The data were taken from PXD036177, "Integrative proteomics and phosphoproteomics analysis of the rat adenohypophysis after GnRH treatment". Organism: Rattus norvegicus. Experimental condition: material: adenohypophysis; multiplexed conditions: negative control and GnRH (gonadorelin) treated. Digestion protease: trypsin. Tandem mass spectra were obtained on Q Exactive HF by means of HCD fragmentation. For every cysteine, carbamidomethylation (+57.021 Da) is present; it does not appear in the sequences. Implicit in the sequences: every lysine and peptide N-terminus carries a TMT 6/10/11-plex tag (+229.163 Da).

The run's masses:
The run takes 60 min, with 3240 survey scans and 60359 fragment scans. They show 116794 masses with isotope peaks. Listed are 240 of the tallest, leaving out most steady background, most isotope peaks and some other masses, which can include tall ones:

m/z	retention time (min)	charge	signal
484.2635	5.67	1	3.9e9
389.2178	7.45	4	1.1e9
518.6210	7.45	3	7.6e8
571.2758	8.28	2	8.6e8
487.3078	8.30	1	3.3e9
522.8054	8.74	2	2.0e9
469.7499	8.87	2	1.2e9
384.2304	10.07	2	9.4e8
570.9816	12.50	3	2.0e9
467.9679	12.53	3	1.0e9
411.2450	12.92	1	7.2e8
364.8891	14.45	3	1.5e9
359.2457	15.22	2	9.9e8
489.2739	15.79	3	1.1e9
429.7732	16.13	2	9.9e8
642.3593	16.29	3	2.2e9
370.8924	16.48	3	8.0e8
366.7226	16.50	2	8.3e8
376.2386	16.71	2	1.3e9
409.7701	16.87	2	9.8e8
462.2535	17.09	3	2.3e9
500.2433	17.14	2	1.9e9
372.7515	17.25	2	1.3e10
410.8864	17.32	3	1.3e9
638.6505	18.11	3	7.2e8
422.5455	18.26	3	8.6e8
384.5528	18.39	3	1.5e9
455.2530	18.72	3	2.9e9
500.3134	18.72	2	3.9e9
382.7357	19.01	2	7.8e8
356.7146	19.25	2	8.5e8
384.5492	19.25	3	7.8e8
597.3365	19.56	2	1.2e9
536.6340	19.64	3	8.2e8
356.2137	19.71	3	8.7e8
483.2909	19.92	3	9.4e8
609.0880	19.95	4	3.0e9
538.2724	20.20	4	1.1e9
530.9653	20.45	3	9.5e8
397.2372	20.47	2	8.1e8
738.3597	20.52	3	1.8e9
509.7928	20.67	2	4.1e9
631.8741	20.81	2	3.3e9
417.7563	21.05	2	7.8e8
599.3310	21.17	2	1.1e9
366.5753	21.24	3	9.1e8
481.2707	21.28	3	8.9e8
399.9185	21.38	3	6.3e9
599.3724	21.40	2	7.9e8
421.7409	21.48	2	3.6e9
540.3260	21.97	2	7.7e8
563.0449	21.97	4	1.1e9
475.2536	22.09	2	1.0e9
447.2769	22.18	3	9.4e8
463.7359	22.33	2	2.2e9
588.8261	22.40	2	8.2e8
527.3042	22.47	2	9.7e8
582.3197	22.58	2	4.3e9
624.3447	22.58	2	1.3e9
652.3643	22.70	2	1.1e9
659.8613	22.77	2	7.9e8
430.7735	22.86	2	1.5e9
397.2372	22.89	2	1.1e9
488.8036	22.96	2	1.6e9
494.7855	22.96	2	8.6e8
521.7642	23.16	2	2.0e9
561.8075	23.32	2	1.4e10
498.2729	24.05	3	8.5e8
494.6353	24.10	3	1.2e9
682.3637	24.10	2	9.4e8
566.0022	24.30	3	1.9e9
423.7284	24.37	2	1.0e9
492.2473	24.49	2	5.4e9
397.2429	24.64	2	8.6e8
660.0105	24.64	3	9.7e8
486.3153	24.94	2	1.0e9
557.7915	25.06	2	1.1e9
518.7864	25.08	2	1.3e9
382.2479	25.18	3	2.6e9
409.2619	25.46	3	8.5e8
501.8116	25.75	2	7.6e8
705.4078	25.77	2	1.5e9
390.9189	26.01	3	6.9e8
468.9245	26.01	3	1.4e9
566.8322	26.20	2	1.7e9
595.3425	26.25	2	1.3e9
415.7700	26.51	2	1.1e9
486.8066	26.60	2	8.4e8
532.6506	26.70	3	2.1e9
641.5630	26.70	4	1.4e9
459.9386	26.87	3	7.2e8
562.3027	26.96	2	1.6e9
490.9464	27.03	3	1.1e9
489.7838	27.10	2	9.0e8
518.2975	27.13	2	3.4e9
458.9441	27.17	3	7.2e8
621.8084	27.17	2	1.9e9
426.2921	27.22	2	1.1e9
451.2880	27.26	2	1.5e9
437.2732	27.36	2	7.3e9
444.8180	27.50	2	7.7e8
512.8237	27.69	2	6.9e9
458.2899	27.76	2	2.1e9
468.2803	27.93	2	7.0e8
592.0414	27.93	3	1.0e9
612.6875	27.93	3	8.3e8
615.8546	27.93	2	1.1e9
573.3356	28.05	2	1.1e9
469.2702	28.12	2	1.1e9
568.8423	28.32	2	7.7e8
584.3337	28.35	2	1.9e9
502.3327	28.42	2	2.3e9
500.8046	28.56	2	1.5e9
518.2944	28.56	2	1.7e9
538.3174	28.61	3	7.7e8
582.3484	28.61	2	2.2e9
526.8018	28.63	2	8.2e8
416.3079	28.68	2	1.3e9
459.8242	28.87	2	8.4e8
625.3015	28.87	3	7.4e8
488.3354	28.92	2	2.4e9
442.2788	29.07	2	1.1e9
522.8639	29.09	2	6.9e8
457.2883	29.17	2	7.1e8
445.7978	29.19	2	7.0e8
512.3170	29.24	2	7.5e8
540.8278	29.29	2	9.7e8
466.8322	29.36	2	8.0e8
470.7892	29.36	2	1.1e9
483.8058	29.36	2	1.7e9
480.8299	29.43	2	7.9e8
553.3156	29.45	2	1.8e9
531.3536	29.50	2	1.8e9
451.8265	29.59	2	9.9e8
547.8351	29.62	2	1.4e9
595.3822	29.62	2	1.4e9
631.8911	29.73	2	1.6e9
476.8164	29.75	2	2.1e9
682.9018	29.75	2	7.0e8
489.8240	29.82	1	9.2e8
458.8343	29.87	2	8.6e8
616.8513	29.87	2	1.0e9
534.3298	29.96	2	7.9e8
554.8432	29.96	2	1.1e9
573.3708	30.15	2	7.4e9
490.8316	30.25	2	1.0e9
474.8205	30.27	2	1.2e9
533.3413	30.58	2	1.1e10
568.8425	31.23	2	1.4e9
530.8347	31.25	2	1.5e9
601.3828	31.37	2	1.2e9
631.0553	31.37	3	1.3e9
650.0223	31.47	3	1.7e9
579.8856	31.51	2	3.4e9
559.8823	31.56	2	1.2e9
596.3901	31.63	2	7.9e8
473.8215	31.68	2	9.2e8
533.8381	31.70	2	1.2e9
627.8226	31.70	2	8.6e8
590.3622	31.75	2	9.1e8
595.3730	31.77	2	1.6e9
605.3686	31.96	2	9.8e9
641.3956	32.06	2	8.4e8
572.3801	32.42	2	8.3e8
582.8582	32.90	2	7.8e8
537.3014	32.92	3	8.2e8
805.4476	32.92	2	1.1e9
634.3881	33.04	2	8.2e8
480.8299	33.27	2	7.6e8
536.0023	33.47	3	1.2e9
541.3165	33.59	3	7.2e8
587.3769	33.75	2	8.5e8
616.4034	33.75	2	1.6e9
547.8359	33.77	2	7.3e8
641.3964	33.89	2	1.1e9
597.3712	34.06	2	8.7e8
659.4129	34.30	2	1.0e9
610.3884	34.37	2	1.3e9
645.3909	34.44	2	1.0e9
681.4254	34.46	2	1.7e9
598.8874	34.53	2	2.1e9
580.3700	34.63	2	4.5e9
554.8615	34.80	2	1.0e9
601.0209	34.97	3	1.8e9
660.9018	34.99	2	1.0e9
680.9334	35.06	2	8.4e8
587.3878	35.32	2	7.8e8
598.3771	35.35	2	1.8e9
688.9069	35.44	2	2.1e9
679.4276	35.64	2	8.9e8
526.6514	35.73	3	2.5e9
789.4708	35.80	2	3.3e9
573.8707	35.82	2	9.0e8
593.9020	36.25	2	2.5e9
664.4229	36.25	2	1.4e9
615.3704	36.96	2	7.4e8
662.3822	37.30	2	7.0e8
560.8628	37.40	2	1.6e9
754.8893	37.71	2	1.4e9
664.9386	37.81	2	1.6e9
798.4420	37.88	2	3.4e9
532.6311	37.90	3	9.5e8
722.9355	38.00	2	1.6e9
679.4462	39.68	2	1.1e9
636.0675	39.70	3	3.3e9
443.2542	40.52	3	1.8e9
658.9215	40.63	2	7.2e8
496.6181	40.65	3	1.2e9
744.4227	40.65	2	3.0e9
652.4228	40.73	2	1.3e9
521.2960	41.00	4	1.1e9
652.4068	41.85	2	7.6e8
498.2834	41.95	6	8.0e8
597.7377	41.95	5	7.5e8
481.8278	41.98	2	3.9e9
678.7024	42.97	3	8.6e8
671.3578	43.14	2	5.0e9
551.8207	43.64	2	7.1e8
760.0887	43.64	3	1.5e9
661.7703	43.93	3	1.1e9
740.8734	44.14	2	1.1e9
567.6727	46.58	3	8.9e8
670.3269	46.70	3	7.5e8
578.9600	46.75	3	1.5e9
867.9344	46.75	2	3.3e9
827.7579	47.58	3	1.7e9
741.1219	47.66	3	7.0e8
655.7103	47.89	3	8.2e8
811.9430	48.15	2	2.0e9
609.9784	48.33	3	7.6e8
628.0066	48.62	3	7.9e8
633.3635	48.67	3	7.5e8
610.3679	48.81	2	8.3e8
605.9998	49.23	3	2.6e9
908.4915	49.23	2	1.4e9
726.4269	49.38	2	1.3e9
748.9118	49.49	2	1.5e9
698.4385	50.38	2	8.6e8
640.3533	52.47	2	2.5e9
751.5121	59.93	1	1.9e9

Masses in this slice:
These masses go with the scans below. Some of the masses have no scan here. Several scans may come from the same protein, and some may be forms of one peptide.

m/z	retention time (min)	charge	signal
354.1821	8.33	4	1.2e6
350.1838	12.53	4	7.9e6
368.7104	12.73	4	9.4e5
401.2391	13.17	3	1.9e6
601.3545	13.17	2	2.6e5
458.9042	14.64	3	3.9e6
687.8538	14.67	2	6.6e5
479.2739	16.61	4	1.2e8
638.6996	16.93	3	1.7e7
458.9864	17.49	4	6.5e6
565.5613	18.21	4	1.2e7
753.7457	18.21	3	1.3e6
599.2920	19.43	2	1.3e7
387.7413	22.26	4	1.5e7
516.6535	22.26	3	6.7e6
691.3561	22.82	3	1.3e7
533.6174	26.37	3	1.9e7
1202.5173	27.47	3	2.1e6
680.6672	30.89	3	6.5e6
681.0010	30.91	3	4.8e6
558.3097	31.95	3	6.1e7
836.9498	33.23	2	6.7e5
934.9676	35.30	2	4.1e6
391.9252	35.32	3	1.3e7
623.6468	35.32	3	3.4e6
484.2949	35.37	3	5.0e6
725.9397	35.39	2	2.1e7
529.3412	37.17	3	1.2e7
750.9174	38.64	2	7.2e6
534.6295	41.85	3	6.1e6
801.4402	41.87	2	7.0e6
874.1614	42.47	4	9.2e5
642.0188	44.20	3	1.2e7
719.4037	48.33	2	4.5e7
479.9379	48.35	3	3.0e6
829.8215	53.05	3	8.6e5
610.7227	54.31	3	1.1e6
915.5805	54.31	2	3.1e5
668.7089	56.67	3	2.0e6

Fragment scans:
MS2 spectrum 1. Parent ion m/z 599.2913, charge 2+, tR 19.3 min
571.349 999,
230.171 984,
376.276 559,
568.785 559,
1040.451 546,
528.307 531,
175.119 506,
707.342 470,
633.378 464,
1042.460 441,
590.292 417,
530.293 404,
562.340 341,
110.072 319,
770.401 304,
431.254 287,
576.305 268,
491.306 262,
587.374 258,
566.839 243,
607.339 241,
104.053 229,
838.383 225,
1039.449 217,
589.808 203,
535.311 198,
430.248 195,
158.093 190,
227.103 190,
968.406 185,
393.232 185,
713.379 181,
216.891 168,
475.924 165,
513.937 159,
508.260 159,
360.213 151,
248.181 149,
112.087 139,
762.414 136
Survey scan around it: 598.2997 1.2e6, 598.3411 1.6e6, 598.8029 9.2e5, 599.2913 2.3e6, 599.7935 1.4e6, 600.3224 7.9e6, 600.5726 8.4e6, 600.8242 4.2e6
Fragment assignments:
immonium M	104.053
immonium R-NH3	112.087
y1-NH3	158.093
y1	175.119
intact tag	230.171
b3	576.305
precursor-H2O++	590.292
b4	707.342
b5	838.383
Likeliest peptide: SCVMMQGR
P(correct): 99%
Protein: Purine nucleoside phosphorylase (Pnp, P85973)

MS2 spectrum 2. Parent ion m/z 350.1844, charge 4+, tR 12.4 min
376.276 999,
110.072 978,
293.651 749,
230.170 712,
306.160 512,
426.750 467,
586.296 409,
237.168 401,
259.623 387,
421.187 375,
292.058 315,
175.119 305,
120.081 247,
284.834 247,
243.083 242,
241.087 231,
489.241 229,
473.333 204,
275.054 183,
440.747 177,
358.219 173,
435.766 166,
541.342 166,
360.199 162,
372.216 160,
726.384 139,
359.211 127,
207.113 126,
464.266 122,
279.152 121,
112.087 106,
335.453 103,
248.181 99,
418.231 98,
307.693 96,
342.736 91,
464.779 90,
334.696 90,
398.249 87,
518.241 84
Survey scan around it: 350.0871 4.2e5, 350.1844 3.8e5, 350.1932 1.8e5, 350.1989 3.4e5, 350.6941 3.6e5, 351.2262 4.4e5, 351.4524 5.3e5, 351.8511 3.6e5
Fragment assignments:
immonium H	110.072
immonium R-NH3	112.087
y1	175.119
intact tag	230.170
y4++	259.623
y2	306.160
b3++	307.693
b4++	372.216
y3	421.187
b5++	440.747
y4	518.241
Likeliest peptide: IDREHPDMR
P(correct): 99%
Protein: Secernin 3 (Scrn3, A0A0G2K189)

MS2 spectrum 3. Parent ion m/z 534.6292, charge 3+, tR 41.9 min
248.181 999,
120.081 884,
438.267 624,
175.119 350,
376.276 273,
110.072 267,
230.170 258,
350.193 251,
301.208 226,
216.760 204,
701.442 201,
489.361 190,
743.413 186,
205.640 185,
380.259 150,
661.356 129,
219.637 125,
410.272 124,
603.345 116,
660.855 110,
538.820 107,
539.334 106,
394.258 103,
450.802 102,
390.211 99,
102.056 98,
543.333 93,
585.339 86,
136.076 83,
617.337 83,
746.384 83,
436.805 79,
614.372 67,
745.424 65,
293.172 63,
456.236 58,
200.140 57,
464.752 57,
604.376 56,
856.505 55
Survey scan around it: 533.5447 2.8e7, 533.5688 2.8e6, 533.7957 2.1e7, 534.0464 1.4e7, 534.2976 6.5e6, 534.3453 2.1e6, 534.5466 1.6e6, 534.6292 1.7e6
Fragment assignments:
immonium E	102.056
y1	175.119
intact tag	230.170
y4	390.211
b3	543.333
b4	614.372
y6	617.337
b5	743.413
y7	746.384
b6	856.505
Likeliest peptide: IAEAEIENLSGAR
P(correct): 90%
Protein: ubiquitinyl hydrolase 1 (Otud6b, A0A1W2Q6D9)

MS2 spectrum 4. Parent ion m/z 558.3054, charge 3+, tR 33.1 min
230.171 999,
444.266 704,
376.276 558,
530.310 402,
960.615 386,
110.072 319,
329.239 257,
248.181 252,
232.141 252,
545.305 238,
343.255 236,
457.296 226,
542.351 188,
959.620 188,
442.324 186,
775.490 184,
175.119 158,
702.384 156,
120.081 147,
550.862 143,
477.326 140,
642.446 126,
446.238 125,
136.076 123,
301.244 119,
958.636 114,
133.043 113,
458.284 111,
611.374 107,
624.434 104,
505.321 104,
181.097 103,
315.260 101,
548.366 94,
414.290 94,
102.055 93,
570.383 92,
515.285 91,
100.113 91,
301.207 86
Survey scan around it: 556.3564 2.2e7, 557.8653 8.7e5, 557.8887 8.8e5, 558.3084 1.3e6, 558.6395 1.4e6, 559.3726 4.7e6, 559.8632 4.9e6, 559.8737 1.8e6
Fragment assignments:
immonium C(cam)	133.043
y1	175.119
intact tag	230.171
y2	232.141
b1	301.207
b2	414.290
y4	446.238
b3	542.351
y5	545.305
b4	702.384
Likeliest peptide: AIQCVNNVVVDGR
P(correct): 99%
Protein: CCR4-NOT transcription complex, subunit 4 (Cnot4, A0ABZ3NNF0)

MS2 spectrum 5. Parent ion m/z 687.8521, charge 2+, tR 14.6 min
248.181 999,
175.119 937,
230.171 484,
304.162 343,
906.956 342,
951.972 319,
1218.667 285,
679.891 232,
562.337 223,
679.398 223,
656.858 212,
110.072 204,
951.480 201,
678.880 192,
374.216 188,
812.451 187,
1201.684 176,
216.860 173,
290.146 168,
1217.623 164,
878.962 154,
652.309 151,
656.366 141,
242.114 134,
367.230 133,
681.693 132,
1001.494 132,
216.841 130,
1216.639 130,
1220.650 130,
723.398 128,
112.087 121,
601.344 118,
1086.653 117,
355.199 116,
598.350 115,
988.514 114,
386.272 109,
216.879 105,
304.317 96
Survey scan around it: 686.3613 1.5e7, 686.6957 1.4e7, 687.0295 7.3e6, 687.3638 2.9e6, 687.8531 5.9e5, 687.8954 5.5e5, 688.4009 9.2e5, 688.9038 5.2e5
Fragment assignments:
immonium H	110.072
immonium R-NH3	112.087
y1	175.119
intact tag	230.171
b1	367.230
y3	374.216
y5	652.309
b4	723.398
b6	1001.494
Likeliest peptide: HLQDYDQAR
P(correct): 98%
Protein: Tetratricopeptide repeat protein 9C (Ttc9c, Q6P5P3)

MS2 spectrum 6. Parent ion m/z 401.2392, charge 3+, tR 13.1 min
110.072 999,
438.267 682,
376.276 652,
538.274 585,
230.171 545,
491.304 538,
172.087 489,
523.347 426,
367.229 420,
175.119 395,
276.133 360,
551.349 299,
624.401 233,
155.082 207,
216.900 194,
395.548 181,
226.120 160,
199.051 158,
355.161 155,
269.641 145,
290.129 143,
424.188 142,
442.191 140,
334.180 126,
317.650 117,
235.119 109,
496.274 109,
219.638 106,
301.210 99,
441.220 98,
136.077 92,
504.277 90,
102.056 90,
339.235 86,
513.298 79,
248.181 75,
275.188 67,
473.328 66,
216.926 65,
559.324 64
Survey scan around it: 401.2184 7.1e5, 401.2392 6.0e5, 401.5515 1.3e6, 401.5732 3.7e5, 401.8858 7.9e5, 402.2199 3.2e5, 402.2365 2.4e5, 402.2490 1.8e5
Fragment assignments:
immonium E	102.056
immonium H	110.072
y1	175.119
b2++	219.638
intact tag	230.171
internal PH	235.119
y4++	269.641
b1	301.210
b2	438.267
y3	441.220
y4	538.274
b3	551.349
Likeliest peptide: AHLIPHER
P(correct): 99%
Protein: Zinc finger protein 655 (Zfp655, A0A8I5ZQZ7)

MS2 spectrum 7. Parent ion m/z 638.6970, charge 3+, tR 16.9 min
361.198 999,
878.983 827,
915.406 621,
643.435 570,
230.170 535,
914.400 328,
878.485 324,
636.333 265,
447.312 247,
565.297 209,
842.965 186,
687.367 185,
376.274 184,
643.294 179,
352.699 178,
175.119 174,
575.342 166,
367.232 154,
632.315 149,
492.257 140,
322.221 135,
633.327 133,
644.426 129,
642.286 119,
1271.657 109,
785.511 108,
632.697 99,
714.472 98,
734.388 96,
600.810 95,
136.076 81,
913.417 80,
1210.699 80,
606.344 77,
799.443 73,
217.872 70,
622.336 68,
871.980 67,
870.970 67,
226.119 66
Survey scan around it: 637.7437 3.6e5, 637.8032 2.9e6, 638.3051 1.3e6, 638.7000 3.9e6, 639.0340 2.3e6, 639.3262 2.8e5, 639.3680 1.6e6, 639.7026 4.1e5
Fragment assignments:
intact tag	230.170
y4++	322.221
b5++	352.699
y1	376.274
y2	447.312
b8-NH3++	492.257
b9++	565.297
b10++	600.810
precursor-H2O+++	632.697
b11++	636.333
y4	643.435
b5-NH3	687.367
y5	714.472
b13++	734.388
y6	785.511
y14++	799.443
y10	1210.699
b11	1271.657
Likeliest peptide: SGSSRPQAEAAPVAK
P(correct): 99%
Protein: C3H1-type domain-containing protein (Zc3h11a, A0ABK0LL44)

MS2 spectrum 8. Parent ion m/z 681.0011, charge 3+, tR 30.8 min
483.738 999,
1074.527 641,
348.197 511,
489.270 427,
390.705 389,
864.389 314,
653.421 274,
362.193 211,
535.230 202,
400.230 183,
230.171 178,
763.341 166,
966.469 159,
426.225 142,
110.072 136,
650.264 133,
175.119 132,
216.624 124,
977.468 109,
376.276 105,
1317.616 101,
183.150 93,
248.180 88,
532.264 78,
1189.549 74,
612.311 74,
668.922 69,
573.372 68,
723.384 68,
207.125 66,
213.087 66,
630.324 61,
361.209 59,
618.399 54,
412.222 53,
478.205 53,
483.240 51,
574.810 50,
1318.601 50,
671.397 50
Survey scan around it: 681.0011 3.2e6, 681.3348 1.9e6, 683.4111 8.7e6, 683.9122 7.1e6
Fragment assignments:
immonium H	110.072
y1	175.119
internal DP	213.087
intact tag	230.171
b1	361.209
b4++	362.193
b5++	390.705
b6++	426.225
internal PHGAD	478.205
b7++	483.738
b2	489.270
b8++	532.264
y4	535.230
b10-H2O++	630.324
y5	650.264
b4	723.384
y6	763.341
y7	864.389
b7	966.469
y8	977.468
y9	1074.527
y10	1189.549
y12	1317.616
Likeliest peptide: MQPHGADPLTLDECAR picked at isotope +1
P(correct): 99%
Protein: Tuftelin-interacting protein 11 (Tfip11, Q5U2Y6)

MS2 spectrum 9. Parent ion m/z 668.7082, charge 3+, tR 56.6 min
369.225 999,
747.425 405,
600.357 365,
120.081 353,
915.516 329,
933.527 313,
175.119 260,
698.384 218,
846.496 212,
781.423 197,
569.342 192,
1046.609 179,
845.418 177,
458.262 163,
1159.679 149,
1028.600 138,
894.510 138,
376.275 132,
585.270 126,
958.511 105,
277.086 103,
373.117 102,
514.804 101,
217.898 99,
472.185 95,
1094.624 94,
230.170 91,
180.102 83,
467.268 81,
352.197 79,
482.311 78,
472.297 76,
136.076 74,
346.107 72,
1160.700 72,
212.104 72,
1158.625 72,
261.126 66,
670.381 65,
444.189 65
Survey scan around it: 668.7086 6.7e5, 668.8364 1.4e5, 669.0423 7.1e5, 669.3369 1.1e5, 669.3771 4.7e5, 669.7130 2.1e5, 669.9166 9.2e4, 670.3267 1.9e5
Fragment assignments:
immonium F	120.081
y1	175.119
intact tag	230.170
internal LM[Oxidation]	261.126
internal M[Oxidation]E	277.086
y3-NH3	352.197
y3	369.225
b2	472.297
y4	482.311
y5	569.342
b3	600.357
y6	698.384
b4	747.425
y7-CH4SO	781.423
y7	845.418
b5	846.496
y8-CH4SO	894.510
b6-H2O	915.516
b6	933.527
y8	958.511
b7-H2O	1028.600
b7	1046.609
y10-CH4SO	1094.624
y10	1158.625
Likeliest peptide: LEQFVSILM[Oxidation]ESIPPR
P(correct): 99%
Protein: Purine nucleoside phosphorylase (Pnp, P85973)

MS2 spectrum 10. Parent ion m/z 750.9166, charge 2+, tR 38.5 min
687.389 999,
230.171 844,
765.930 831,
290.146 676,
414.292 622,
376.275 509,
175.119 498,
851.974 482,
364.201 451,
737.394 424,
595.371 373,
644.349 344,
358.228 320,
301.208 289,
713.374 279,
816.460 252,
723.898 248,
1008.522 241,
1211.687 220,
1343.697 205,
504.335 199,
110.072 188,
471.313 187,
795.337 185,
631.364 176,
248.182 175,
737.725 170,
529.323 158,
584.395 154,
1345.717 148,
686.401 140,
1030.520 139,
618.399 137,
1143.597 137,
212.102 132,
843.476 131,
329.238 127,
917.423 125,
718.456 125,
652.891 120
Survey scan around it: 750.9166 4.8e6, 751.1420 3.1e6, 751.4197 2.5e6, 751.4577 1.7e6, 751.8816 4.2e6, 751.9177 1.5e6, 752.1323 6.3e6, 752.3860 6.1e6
Fragment assignments:
y1	175.119
intact tag	230.171
y2	290.146
b1	358.228
b2	471.313
b3	584.395
y8	917.423
y9	1030.520
y10	1143.597
b9	1211.687
Likeliest peptide: QLLAEQLADDR
P(correct): 99%
Protein: Syntaxin 16 (Stx16, A0A0G2K528)

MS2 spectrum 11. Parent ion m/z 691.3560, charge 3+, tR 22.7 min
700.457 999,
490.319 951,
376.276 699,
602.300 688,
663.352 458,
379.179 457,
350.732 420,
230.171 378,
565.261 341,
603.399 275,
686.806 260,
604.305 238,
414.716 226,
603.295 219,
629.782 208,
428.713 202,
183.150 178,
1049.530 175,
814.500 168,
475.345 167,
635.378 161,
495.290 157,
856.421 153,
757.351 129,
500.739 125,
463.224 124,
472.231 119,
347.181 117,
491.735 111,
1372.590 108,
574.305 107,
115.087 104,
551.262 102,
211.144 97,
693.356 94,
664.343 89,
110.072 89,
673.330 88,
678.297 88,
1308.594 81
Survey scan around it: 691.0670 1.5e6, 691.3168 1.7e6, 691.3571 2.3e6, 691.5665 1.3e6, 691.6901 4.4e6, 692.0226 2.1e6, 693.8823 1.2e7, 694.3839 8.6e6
Fragment assignments:
immonium H	110.072
internal PL-CO	183.150
internal PL	211.144
intact tag	230.171
y4++	350.732
y1	376.276
b4++	379.179
b5++	428.713
b6-H2O++	463.224
b6++	472.231
y2	490.319
b7-H2O++	491.735
b2	495.290
b7++	500.739
b8++	565.261
y3	603.399
b9++	629.782
b10-NH3++	678.297
b10++	686.806
b4-CH4SO	693.356
y4	700.457
b4	757.351
y5	814.500
b5	856.421
b10	1372.590
Likeliest peptide: QHM[Oxidation]DVSGEENPLNK
P(correct): 98%
Protein: Aminopeptidase B (Rnpep, O09175)

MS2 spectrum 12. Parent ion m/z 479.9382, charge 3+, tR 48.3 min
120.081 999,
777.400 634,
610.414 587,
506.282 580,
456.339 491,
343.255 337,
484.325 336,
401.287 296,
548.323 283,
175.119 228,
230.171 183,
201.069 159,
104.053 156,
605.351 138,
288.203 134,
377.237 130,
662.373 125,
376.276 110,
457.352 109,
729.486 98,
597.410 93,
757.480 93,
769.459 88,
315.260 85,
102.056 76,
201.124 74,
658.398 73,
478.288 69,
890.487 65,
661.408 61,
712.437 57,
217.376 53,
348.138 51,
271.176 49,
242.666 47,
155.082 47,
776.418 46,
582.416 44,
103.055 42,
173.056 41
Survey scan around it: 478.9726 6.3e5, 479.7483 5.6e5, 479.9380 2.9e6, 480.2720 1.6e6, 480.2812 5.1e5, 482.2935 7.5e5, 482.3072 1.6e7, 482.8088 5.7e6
Fragment assignments:
immonium E	102.056
immonium M	104.053
immonium F	120.081
internal GD	173.056
y1	175.119
intact tag	230.171
y2-NH3	271.176
y2	288.203
b1	377.237
y3	401.287
a2	478.288
y4-CH4SO	484.325
b2	506.282
y4	548.323
y5-CH4SO	597.410
b3	605.351
y5	661.408
b4	662.373
y6-CH4SO	712.437
y7-CH4SO	769.459
b5	777.400
b6	890.487
Likeliest peptide: FEVGDIM[Oxidation]LIR
P(correct): 99%
Protein: Purine nucleoside phosphorylase (Pnp, P85973)

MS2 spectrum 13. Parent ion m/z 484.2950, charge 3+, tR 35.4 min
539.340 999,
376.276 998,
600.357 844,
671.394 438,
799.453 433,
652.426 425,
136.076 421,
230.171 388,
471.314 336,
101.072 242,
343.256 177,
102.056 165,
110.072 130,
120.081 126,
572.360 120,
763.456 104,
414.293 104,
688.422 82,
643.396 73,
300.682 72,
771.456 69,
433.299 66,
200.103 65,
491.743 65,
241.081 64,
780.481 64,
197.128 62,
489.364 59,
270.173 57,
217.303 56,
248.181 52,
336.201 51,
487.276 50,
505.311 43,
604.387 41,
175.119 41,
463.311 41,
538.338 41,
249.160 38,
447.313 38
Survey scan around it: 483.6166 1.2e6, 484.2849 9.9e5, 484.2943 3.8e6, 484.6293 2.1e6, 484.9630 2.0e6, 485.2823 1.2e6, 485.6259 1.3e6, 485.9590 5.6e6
Fragment assignments:
immonium Q	101.072
immonium E	102.056
immonium Y	136.076
internal AQ	200.103
intact tag	230.171
y2++	270.173
b1	343.256
y1	376.276
b2	471.314
y2	539.340
a3	572.360
b3	600.357
a4	643.396
y3	652.426
b4	671.394
y4-NH3	763.456
a5	771.456
y4	780.481
b5	799.453
Likeliest peptide: LQEAQLYK
P(correct): 99%
Protein: Tetratricopeptide repeat protein 9C (Ttc9c, Q6P5P3)

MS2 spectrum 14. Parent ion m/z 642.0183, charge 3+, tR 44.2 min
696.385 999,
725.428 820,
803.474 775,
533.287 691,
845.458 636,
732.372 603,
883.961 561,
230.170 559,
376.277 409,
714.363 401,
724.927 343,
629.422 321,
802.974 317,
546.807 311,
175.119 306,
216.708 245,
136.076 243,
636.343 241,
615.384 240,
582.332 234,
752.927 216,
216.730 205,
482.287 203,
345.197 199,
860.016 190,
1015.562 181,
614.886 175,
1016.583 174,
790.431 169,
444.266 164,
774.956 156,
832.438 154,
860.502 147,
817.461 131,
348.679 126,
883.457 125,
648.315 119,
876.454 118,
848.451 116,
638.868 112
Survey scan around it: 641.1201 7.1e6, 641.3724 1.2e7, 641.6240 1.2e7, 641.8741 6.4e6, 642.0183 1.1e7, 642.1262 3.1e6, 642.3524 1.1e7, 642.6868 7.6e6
Fragment assignments:
y1	175.119
intact tag	230.170
b1	345.197
b4++	482.287
y4	533.287
b5++	546.807
b6++	582.332
precursor-NH3+++	636.343
b7++	638.868
y5	648.315
b8++	696.385
b9++	752.927
y11++	790.431
y7	832.438
Likeliest peptide: DKFNEALDIMNR
P(correct): 99%
Protein: Tuftelin-interacting protein 11 (Tfip11, Q5U2Y6)

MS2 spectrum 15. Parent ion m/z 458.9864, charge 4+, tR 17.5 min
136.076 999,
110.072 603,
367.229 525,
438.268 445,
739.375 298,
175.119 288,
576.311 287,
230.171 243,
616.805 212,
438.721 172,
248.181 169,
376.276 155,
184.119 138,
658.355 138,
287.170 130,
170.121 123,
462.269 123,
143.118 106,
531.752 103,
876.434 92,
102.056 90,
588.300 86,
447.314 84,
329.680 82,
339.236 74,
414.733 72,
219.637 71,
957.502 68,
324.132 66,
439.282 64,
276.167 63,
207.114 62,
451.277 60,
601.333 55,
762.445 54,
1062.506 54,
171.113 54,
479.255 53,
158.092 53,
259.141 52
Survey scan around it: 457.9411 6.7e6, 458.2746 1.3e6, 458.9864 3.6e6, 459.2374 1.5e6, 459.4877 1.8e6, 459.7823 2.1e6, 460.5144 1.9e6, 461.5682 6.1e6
Fragment assignments:
immonium E	102.056
immonium H	110.072
immonium Y	136.076
internal GL-CO	143.118
y1-NH3	158.092
internal GL	171.113
y1	175.119
b1++	184.119
b2++	219.637
intact tag	230.171
y2-NH3	259.141
y2	276.167
internal GEH	324.132
b4++	329.680
a1	339.236
b1	367.229
b6++	414.733
b2	438.268
y7++	438.721
y4	462.269
b7++	479.255
y9++	531.752
y5	576.311
y10++	588.300
b3	601.333
y11++	616.805
b4	658.355
y6	739.375
y7	876.434
b7	957.502
y9	1062.506
Likeliest peptide: HAYGLGEHYNSVTR
P(correct): 99%
Protein: ubiquitinyl hydrolase 1 (Otud6b, A0A1W2Q6D9)

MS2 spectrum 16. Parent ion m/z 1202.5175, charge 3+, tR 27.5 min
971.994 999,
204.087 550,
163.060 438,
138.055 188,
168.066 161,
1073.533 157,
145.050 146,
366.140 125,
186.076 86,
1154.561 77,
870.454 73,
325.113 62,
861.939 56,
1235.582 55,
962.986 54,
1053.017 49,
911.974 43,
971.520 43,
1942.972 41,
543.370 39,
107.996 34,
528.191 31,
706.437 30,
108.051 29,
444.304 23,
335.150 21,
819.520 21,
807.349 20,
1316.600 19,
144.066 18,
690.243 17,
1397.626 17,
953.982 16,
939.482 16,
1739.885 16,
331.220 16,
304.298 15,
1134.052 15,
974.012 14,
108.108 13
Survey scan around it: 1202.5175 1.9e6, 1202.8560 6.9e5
Fragment assignments:
HexNAc fragment oxonium	138.055
HexNAc fragment oxonium	144.066
HexNAc-2H2O oxonium	168.066
HexNAc-H2O oxonium	186.076
HexNAc oxonium	204.087
b1	331.220
y2	335.150
HexHexNAc oxonium	366.140
b2	444.304
Hex2HexNAc oxonium	528.191
b3	543.370
b4	706.437
y7	807.349
b5	819.520
Y0++	870.454
Y1++	971.994
Y2++	1073.533
Y3++	1154.561
Y4++	1235.582
Y5++	1316.600
Y0	1739.885
Y1	1942.972
Likeliest peptide: TIVYLN[Glycan:HexNAc2Hex9]GSAQECR picked at isotope +1
P(correct): 90%
Protein: 5'-nucleotidase (Nt5e, P21588)

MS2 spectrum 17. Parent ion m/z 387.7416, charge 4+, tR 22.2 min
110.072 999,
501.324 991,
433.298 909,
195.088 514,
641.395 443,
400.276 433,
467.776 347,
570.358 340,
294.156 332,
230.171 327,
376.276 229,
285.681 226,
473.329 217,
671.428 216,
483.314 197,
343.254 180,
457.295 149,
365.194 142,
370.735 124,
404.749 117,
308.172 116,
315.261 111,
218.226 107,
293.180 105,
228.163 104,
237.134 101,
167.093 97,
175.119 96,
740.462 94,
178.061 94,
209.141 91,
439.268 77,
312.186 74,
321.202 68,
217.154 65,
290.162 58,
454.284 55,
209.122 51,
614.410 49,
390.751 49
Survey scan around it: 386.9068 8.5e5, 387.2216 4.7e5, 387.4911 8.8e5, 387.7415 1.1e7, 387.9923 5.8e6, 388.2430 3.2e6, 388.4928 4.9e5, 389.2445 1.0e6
Fragment assignments:
immonium H	110.072
internal GH-CO	167.093
internal GH	195.088
internal HV-CO	209.141
y2++	217.154
intact tag	230.171
internal HV	237.134
y3++	285.681
y6+++	293.180
internal GHV	294.156
internal IGH	308.172
y7+++	312.186
a1	315.261
y4++	321.202
b1	343.254
internal GHVA	365.194
y5++	370.735
y1	376.276
b2	400.276
b6++	404.749
y2	433.298
y6++	439.268
b7++	454.284
y7++	467.776
a3	473.329
b3-H2O	483.314
b3	501.324
y3	570.358
b4	614.410
y4	641.395
b5	671.428
y5	740.462
Likeliest peptide: IGTIGHVAHGK
P(correct): 99%
Protein: Eukaryotic translation initiation factor 2 subunit 3, X-linked (Eif2s3, P81795) (or a close relative)

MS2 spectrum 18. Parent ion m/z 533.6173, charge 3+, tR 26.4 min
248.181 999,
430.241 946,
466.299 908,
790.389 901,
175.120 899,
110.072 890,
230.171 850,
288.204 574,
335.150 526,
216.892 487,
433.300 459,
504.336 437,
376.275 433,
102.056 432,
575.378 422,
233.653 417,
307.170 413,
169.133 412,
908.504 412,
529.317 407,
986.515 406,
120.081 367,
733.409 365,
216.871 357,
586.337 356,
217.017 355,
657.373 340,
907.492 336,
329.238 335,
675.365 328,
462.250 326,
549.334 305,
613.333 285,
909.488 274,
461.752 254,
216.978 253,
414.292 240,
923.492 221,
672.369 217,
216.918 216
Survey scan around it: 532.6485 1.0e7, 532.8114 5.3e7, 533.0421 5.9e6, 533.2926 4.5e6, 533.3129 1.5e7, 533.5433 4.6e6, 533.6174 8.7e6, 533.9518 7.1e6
Fragment assignments:
immonium H	110.072
y1	175.120
intact tag	230.171
b2++	233.653
y2	288.204
b3++	307.170
b1	329.238
b2	466.299
b3-CH4SO	549.334
b3	613.333
y5	675.365
y6	790.389
y8	986.515
Likeliest peptide: VHM[Oxidation]PVDCINIR
P(correct): 99%
Protein: Pleckstrin homology domain containing B2 (Plekhb2, A0A8I6AN59)

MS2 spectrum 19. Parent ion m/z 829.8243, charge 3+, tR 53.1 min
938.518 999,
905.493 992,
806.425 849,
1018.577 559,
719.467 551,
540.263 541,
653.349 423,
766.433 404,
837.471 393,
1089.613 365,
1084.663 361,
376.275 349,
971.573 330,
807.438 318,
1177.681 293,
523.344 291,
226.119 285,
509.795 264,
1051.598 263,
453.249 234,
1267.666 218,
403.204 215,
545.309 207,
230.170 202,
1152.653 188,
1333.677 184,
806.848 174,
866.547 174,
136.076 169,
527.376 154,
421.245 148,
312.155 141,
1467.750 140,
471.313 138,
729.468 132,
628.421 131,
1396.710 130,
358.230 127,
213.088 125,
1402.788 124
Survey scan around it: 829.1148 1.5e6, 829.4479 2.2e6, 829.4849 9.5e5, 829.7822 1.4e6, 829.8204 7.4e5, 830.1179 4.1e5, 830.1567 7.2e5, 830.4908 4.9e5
Fragment assignments:
intact tag	230.170
internal PDV	312.155
y1	376.275
y2	523.344
b3	527.376
b4	628.421
y4	719.467
b5	729.468
b7	971.573
b8	1084.663
y8	1177.681
y10	1402.788
Likeliest peptide: ALLTTNQLPQPDVFPVFK picked at isotope +1
P(correct): 99%
Protein: Protein AATF (Aatf, Q9QYW0)

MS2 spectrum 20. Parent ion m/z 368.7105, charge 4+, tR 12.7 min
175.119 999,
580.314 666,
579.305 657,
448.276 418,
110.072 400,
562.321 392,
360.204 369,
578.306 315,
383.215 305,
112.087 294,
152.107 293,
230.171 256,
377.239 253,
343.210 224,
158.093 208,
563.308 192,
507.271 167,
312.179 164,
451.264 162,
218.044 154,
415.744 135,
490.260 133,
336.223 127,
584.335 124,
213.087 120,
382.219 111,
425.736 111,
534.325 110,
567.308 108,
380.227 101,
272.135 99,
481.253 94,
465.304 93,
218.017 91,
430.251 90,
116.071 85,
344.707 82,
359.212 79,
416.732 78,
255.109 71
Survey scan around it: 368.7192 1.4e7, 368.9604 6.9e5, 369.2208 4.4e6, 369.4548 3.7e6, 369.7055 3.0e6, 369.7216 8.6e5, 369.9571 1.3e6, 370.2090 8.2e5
Fragment assignments:
immonium H	110.072
immonium R-NH3	112.087
y1-NH3	158.093
y1	175.119
intact tag	230.171
y3	343.210
b4++	344.707
b5++	380.227
b6++	415.744
b7++	451.264
Likeliest peptide: ALHHAAAPMPAR
P(correct): 98%
Protein: Tumor protein p53-inducible nuclear protein 2 (Tp53inp2, Q8CHM3)

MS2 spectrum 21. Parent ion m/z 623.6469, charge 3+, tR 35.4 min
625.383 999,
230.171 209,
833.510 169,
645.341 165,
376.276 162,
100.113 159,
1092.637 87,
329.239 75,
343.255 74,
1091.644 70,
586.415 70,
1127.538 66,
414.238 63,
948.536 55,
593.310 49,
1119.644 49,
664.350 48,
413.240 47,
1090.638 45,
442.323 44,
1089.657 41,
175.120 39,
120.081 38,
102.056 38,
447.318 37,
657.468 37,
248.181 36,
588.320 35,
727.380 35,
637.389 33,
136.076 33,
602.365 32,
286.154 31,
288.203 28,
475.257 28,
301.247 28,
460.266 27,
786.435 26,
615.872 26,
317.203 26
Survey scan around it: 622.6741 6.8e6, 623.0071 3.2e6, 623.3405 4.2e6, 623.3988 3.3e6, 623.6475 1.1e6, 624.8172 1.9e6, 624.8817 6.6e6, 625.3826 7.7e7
Fragment assignments:
immonium E	102.056
immonium F	120.081
immonium Y	136.076
y1	175.120
intact tag	230.171
y2-H2O	286.154
b2	460.266
b3	588.320
b4	645.341
y5	727.380
y9	1127.538
Likeliest peptide: TEQGPPSSEYIFER
P(correct): 90%
Protein: Ornithine aminotransferase, mitochondrial (Oat, P04182)

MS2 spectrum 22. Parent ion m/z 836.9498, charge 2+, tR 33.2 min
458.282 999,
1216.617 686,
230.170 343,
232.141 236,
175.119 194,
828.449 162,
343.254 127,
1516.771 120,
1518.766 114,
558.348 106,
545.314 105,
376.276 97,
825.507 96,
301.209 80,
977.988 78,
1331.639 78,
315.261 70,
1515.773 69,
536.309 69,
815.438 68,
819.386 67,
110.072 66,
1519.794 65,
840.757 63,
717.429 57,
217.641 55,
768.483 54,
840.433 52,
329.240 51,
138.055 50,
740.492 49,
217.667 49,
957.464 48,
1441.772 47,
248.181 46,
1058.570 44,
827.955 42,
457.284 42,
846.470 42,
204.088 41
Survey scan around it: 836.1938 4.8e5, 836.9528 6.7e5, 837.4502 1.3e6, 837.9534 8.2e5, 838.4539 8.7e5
Same neutral mass as scan 4, at another charge and at about the same time. The peaks in common include that scan's b1, y1, y2 and y5.
Fragment assignments:
y1	175.119
intact tag	230.170
y2	232.141
b1	301.209
y5	545.314
precursor-H2O++	827.955
precursor-NH3++	828.449
b11	1441.772
Likeliest peptide: AIQCVNNVVVDGR
P(correct): 90%
Protein: CCR4-NOT transcription complex, subunit 4 (Cnot4, A0ABZ3NNF0)

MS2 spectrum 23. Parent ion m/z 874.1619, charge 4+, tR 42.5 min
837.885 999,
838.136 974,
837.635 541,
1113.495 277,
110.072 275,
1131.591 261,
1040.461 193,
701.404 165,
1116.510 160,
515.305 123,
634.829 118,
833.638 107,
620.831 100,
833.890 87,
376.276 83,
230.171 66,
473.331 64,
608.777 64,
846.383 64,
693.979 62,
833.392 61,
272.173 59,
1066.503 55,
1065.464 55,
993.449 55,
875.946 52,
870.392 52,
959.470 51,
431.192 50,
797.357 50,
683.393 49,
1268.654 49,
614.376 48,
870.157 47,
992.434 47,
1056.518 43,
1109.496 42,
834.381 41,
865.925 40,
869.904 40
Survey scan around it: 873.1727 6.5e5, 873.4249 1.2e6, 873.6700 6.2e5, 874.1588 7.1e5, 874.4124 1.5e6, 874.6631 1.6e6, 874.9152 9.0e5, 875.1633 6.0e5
Fragment assignments: nothing assigned
Likeliest peptide: no reliable match

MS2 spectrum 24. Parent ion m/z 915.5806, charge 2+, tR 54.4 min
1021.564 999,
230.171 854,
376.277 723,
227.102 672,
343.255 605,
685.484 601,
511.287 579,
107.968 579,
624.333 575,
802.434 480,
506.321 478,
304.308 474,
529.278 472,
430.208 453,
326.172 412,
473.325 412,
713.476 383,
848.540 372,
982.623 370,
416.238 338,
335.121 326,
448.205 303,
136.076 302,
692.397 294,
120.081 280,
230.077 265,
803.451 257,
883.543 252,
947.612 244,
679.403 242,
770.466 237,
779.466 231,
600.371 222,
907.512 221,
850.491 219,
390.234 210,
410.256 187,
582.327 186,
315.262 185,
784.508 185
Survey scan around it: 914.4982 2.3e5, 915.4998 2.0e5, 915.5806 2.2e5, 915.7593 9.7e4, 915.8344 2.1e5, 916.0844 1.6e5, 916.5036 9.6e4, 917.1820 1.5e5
Fragment assignments:
immonium Y	136.076
intact tag	230.171
y1	376.277
b2	416.238
y4	685.484
b6	770.466
y5	848.540
b7	883.543
y6	947.612
b8	982.623
Likeliest peptide: ADLAVAIVYPLVK
P(correct): 99%
Protein: Tuftelin-interacting protein 11 (Tfip11, Q5U2Y6)

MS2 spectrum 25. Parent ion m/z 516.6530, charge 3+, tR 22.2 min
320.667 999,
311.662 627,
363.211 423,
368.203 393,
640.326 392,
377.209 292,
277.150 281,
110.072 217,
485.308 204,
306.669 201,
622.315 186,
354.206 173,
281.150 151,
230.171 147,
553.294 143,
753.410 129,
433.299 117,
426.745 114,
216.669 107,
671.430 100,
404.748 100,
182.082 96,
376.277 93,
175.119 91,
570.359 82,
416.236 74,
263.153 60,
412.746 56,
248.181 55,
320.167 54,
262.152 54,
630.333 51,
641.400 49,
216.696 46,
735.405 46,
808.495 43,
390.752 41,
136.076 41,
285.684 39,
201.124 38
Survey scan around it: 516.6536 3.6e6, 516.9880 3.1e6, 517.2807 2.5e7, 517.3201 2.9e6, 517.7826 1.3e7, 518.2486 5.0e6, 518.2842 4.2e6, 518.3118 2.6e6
Same neutral mass as scan 17, at another charge and at about the same time. Shared peaks include scan 17's b5, b6++, y1, y2, y3, y3++ and y4.
Fragment assignments:
immonium H	110.072
intact tag	230.171
y3++	285.684
y1	376.277
b6++	404.748
y2	433.299
y3	570.359
y4	641.400
b5	671.430
b6	808.495
Likeliest peptide: IGTIGHVAHGK
P(correct): 80%
Protein: Eukaryotic translation initiation factor 2 subunit 3, X-linked (Eif2s3, P81795) (or a close relative), if the peptide is right

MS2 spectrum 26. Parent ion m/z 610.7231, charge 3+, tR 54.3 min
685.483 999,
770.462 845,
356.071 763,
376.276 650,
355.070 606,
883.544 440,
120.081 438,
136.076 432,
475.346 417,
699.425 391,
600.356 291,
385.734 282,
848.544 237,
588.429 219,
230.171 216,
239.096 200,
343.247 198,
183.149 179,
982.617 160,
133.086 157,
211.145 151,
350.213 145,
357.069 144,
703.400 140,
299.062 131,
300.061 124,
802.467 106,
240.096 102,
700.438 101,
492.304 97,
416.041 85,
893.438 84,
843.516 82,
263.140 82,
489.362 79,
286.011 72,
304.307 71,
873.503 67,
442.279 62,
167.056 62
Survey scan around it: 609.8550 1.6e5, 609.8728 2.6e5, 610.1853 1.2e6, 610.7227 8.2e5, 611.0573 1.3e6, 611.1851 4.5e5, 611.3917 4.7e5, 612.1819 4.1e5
Same neutral mass as scan 24, in a different charge state and at about the same time. Shared peaks include that scan's b6, b7, b8, y1, y4 and y5.
Fragment assignments:
immonium Y	136.076
internal PL-CO	183.149
internal PL	211.145
intact tag	230.171
internal VY	263.140
y4++	343.247
y1	376.276
y2	475.346
y3	588.429
b4	600.356
y4	685.483
b5	699.425
b6	770.462
y5	848.544
b7	883.544
b8	982.617
Likeliest peptide: ADLAVAIVYPLVK
P(correct): 99%
Protein: Tuftelin-interacting protein 11 (Tfip11, Q5U2Y6)

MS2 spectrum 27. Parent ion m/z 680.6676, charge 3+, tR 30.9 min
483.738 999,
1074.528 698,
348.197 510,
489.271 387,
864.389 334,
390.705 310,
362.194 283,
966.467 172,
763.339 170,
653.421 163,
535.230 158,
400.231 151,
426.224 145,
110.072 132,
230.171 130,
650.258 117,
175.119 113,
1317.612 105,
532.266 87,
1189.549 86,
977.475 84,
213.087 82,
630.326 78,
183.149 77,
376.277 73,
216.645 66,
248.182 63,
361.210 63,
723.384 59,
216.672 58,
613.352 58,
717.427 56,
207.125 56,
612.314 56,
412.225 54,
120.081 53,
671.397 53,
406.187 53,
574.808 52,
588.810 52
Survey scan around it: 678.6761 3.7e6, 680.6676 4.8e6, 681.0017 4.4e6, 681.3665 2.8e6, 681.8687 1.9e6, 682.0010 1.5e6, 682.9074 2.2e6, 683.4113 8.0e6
Fragment assignments:
immonium H	110.072
y1	175.119
internal DP	213.087
intact tag	230.171
b1	361.210
b4++	362.194
b5++	390.705
y3	406.187
b6++	426.224
b7++	483.738
b2	489.271
b8++	532.266
y4	535.230
b9++	588.810
b10-H2O++	630.326
y5	650.258
b4	723.384
y6	763.339
y7	864.389
b7	966.467
y8	977.475
y9	1074.528
y10	1189.549
y12	1317.612
Likeliest peptide: MQPHGADPLTLDECAR
P(correct): 99%
Protein: Tuftelin-interacting protein 11 (Tfip11, Q5U2Y6)

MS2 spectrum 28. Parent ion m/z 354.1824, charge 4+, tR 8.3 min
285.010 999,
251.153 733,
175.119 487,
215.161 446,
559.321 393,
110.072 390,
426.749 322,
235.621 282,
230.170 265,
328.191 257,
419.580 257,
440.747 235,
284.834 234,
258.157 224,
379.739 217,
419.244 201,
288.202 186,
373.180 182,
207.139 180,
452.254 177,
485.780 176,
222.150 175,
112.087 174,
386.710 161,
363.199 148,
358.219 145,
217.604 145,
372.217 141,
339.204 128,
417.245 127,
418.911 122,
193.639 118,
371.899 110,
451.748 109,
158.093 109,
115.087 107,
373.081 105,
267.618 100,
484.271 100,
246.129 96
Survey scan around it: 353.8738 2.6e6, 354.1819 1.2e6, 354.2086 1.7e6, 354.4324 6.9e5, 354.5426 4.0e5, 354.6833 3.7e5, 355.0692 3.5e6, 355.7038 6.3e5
Fragment assignments:
immonium H	110.072
immonium R-NH3	112.087
y1-NH3	158.093
y1	175.119
intact tag	230.170
y4-CH4SO++	235.621
y2-CH4SO	258.157
y4++	267.618
b4++	372.217
b5++	440.747
Likeliest peptide: IDREHPDM[Oxidation]R
P(correct): 45%
Protein: Secernin 3 (Scrn3, A0A0G2K189), if the peptide is right

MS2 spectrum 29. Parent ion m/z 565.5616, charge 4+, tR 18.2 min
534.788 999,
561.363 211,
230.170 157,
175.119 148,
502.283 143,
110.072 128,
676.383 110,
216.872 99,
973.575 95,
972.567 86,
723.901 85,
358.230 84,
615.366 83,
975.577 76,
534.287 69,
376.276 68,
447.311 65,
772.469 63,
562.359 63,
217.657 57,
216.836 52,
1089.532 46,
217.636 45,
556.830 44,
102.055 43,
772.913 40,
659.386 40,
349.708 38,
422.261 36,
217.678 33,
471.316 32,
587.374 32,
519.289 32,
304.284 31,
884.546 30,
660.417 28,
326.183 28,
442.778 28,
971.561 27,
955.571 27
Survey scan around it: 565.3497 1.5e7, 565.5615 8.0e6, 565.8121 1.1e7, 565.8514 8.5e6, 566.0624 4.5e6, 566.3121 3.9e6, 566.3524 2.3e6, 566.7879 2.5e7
Fragment assignments:
immonium E	102.055
immonium H	110.072
intact tag	230.170
y1	376.276
y2	447.311
b3	502.283
y3	561.363
a4	587.374
b4	615.366
y4	676.383
b9++	723.901
b8	1089.532
Likeliest peptide: TGNLTEEDKHN[Deamidated]NAK
P(correct): 90%
Competing matches: TGNLTEEDKHNN[Deamidated]AK (5%)
Localization is not certain.
Protein: Plastin-3 (Pls3, Q63598)

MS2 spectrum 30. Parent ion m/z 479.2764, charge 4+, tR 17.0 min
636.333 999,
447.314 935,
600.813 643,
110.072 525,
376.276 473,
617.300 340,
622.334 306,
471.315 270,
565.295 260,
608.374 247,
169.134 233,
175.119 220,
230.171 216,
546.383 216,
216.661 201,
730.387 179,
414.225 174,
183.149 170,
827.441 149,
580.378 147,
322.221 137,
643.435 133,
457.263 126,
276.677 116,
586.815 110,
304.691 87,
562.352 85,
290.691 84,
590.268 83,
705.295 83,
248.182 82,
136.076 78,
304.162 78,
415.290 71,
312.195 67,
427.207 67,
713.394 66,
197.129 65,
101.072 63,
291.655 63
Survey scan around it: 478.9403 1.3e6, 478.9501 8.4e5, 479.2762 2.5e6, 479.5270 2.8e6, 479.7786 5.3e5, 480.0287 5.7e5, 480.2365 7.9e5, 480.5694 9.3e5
Same neutral mass as scan 7, in a different charge state and at about the same time. Recurring here: scan 7's b9++, b10++, b11++, y1, y2, y4 and y4++.
Fragment assignments:
immonium Q	101.072
internal PV-CO	169.134
internal PV	197.129
intact tag	230.171
y4++	322.221
y1	376.276
y2	447.314
y3	546.383
b9++	565.295
b10++	600.813
b11++	636.333
y4	643.435
Likeliest peptide: SGSSRPQAEAAPVAK
P(correct): 90%
Protein: C3H1-type domain-containing protein (Zc3h11a, A0ABK0LL44)
Likely also present: IAGHPLAQNER, 3+, precursor 478.94. Ions: y1 175.119, y2 304.162, b3 471.315, b4 608.374, y5 617.300, y6 730.387, y7 827.441

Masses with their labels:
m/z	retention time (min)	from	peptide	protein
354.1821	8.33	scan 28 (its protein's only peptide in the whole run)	IDREHPDM[Oxidation]R (only a guess)	Scrn3, if the peptide is right (rests on one peptide)
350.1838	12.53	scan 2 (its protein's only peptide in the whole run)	IDREHPDMR	Scrn3 (rests on one peptide)
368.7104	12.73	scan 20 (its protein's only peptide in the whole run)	ALHHAAAPMPAR	Tp53inp2 (rests on one peptide)
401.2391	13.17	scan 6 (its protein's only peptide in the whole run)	AHLIPHER	Zfp655 (rests on one peptide)
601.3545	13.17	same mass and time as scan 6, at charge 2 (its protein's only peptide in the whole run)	AHLIPHER	Zfp655 (rests on one peptide)
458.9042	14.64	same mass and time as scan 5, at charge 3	HLQDYDQAR	Ttc9c
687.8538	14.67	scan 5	HLQDYDQAR	Ttc9c
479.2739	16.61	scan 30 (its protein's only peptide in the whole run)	SGSSRPQAEAAPVAK	Zc3h11a (rests on one peptide)
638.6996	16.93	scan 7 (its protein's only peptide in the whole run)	SGSSRPQAEAAPVAK	Zc3h11a (rests on one peptide)
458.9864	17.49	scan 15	HAYGLGEHYNSVTR	Otud6b
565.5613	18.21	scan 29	TGNLTEEDKHN[Deamidated]NAK (site uncertain)	Pls3
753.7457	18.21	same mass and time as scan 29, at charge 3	TGNLTEEDKHN[Deamidated]NAK (site uncertain)	Pls3
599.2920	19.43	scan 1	SCVMMQGR	Pnp
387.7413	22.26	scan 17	IGTIGHVAHGK	Eif2s3 (or a close relative)
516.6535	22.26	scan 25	IGTIGHVAHGK (uncertain)	Eif2s3 (or a close relative), if the peptide is right
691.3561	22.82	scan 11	QHM[Oxidation]DVSGEENPLNK	Rnpep
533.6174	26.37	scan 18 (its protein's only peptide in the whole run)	VHM[Oxidation]PVDCINIR	Plekhb2 (rests on one peptide)
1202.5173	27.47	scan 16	TIVYLN[Glycan:HexNAc2Hex9]GSAQECR picked at isotope +1	Nt5e
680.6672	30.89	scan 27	MQPHGADPLTLDECAR	Tfip11
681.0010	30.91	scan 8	MQPHGADPLTLDECAR picked at isotope +1	Tfip11
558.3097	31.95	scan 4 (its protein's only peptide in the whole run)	AIQCVNNVVVDGR	Cnot4 (rests on one peptide)
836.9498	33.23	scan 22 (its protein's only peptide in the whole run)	AIQCVNNVVVDGR	Cnot4 (rests on one peptide)
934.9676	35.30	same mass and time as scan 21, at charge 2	TEQGPPSSEYIFER	Oat
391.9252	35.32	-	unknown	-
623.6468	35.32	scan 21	TEQGPPSSEYIFER	Oat
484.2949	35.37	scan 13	LQEAQLYK	Ttc9c
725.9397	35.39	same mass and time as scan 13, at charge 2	LQEAQLYK	Ttc9c
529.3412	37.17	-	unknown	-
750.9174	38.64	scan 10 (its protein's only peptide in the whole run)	QLLAEQLADDR	Stx16 (rests on one peptide)
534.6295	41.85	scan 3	IAEAEIENLSGAR	Otud6b
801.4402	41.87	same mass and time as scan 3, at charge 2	IAEAEIENLSGAR	Otud6b
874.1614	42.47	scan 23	unknown	-
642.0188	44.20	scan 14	DKFNEALDIMNR	Tfip11
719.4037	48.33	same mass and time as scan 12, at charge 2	FEVGDIM[Oxidation]LIR	Pnp
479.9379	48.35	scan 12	FEVGDIM[Oxidation]LIR	Pnp
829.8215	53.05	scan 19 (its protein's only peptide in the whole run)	ALLTTNQLPQPDVFPVFK picked at isotope +1	Aatf (rests on one peptide)
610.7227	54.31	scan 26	ADLAVAIVYPLVK	Tfip11
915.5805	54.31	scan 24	ADLAVAIVYPLVK	Tfip11
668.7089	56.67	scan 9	LEQFVSILM[Oxidation]ESIPPR	Pnp

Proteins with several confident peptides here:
- Scans 1, 9 and 12: 3 peptides of Purine nucleoside phosphorylase (Pnp, P85973). These scans cover residues 77-84, 124-133 and 271-285 of its 289 residues.
- Scans 3 and 15: 2 peptides of ubiquitinyl hydrolase 1 (Otud6b, A0A1W2Q6D9). These scans cover residues 150-162 and 301-314 of its 333 residues.
- Scans 5 and 13: 2 peptides of Tetratricopeptide repeat protein 9C (Ttc9c, Q6P5P3). These scans cover residues 5-12 and 120-128 of its 171 residues.
- Scans 8, 14, 24, 26 and 27: 3 peptides of Tuftelin-interacting protein 11 (Tfip11, Q5U2Y6). These scans cover residues 387-402, 421-433 and 702-713 of its 837 residues.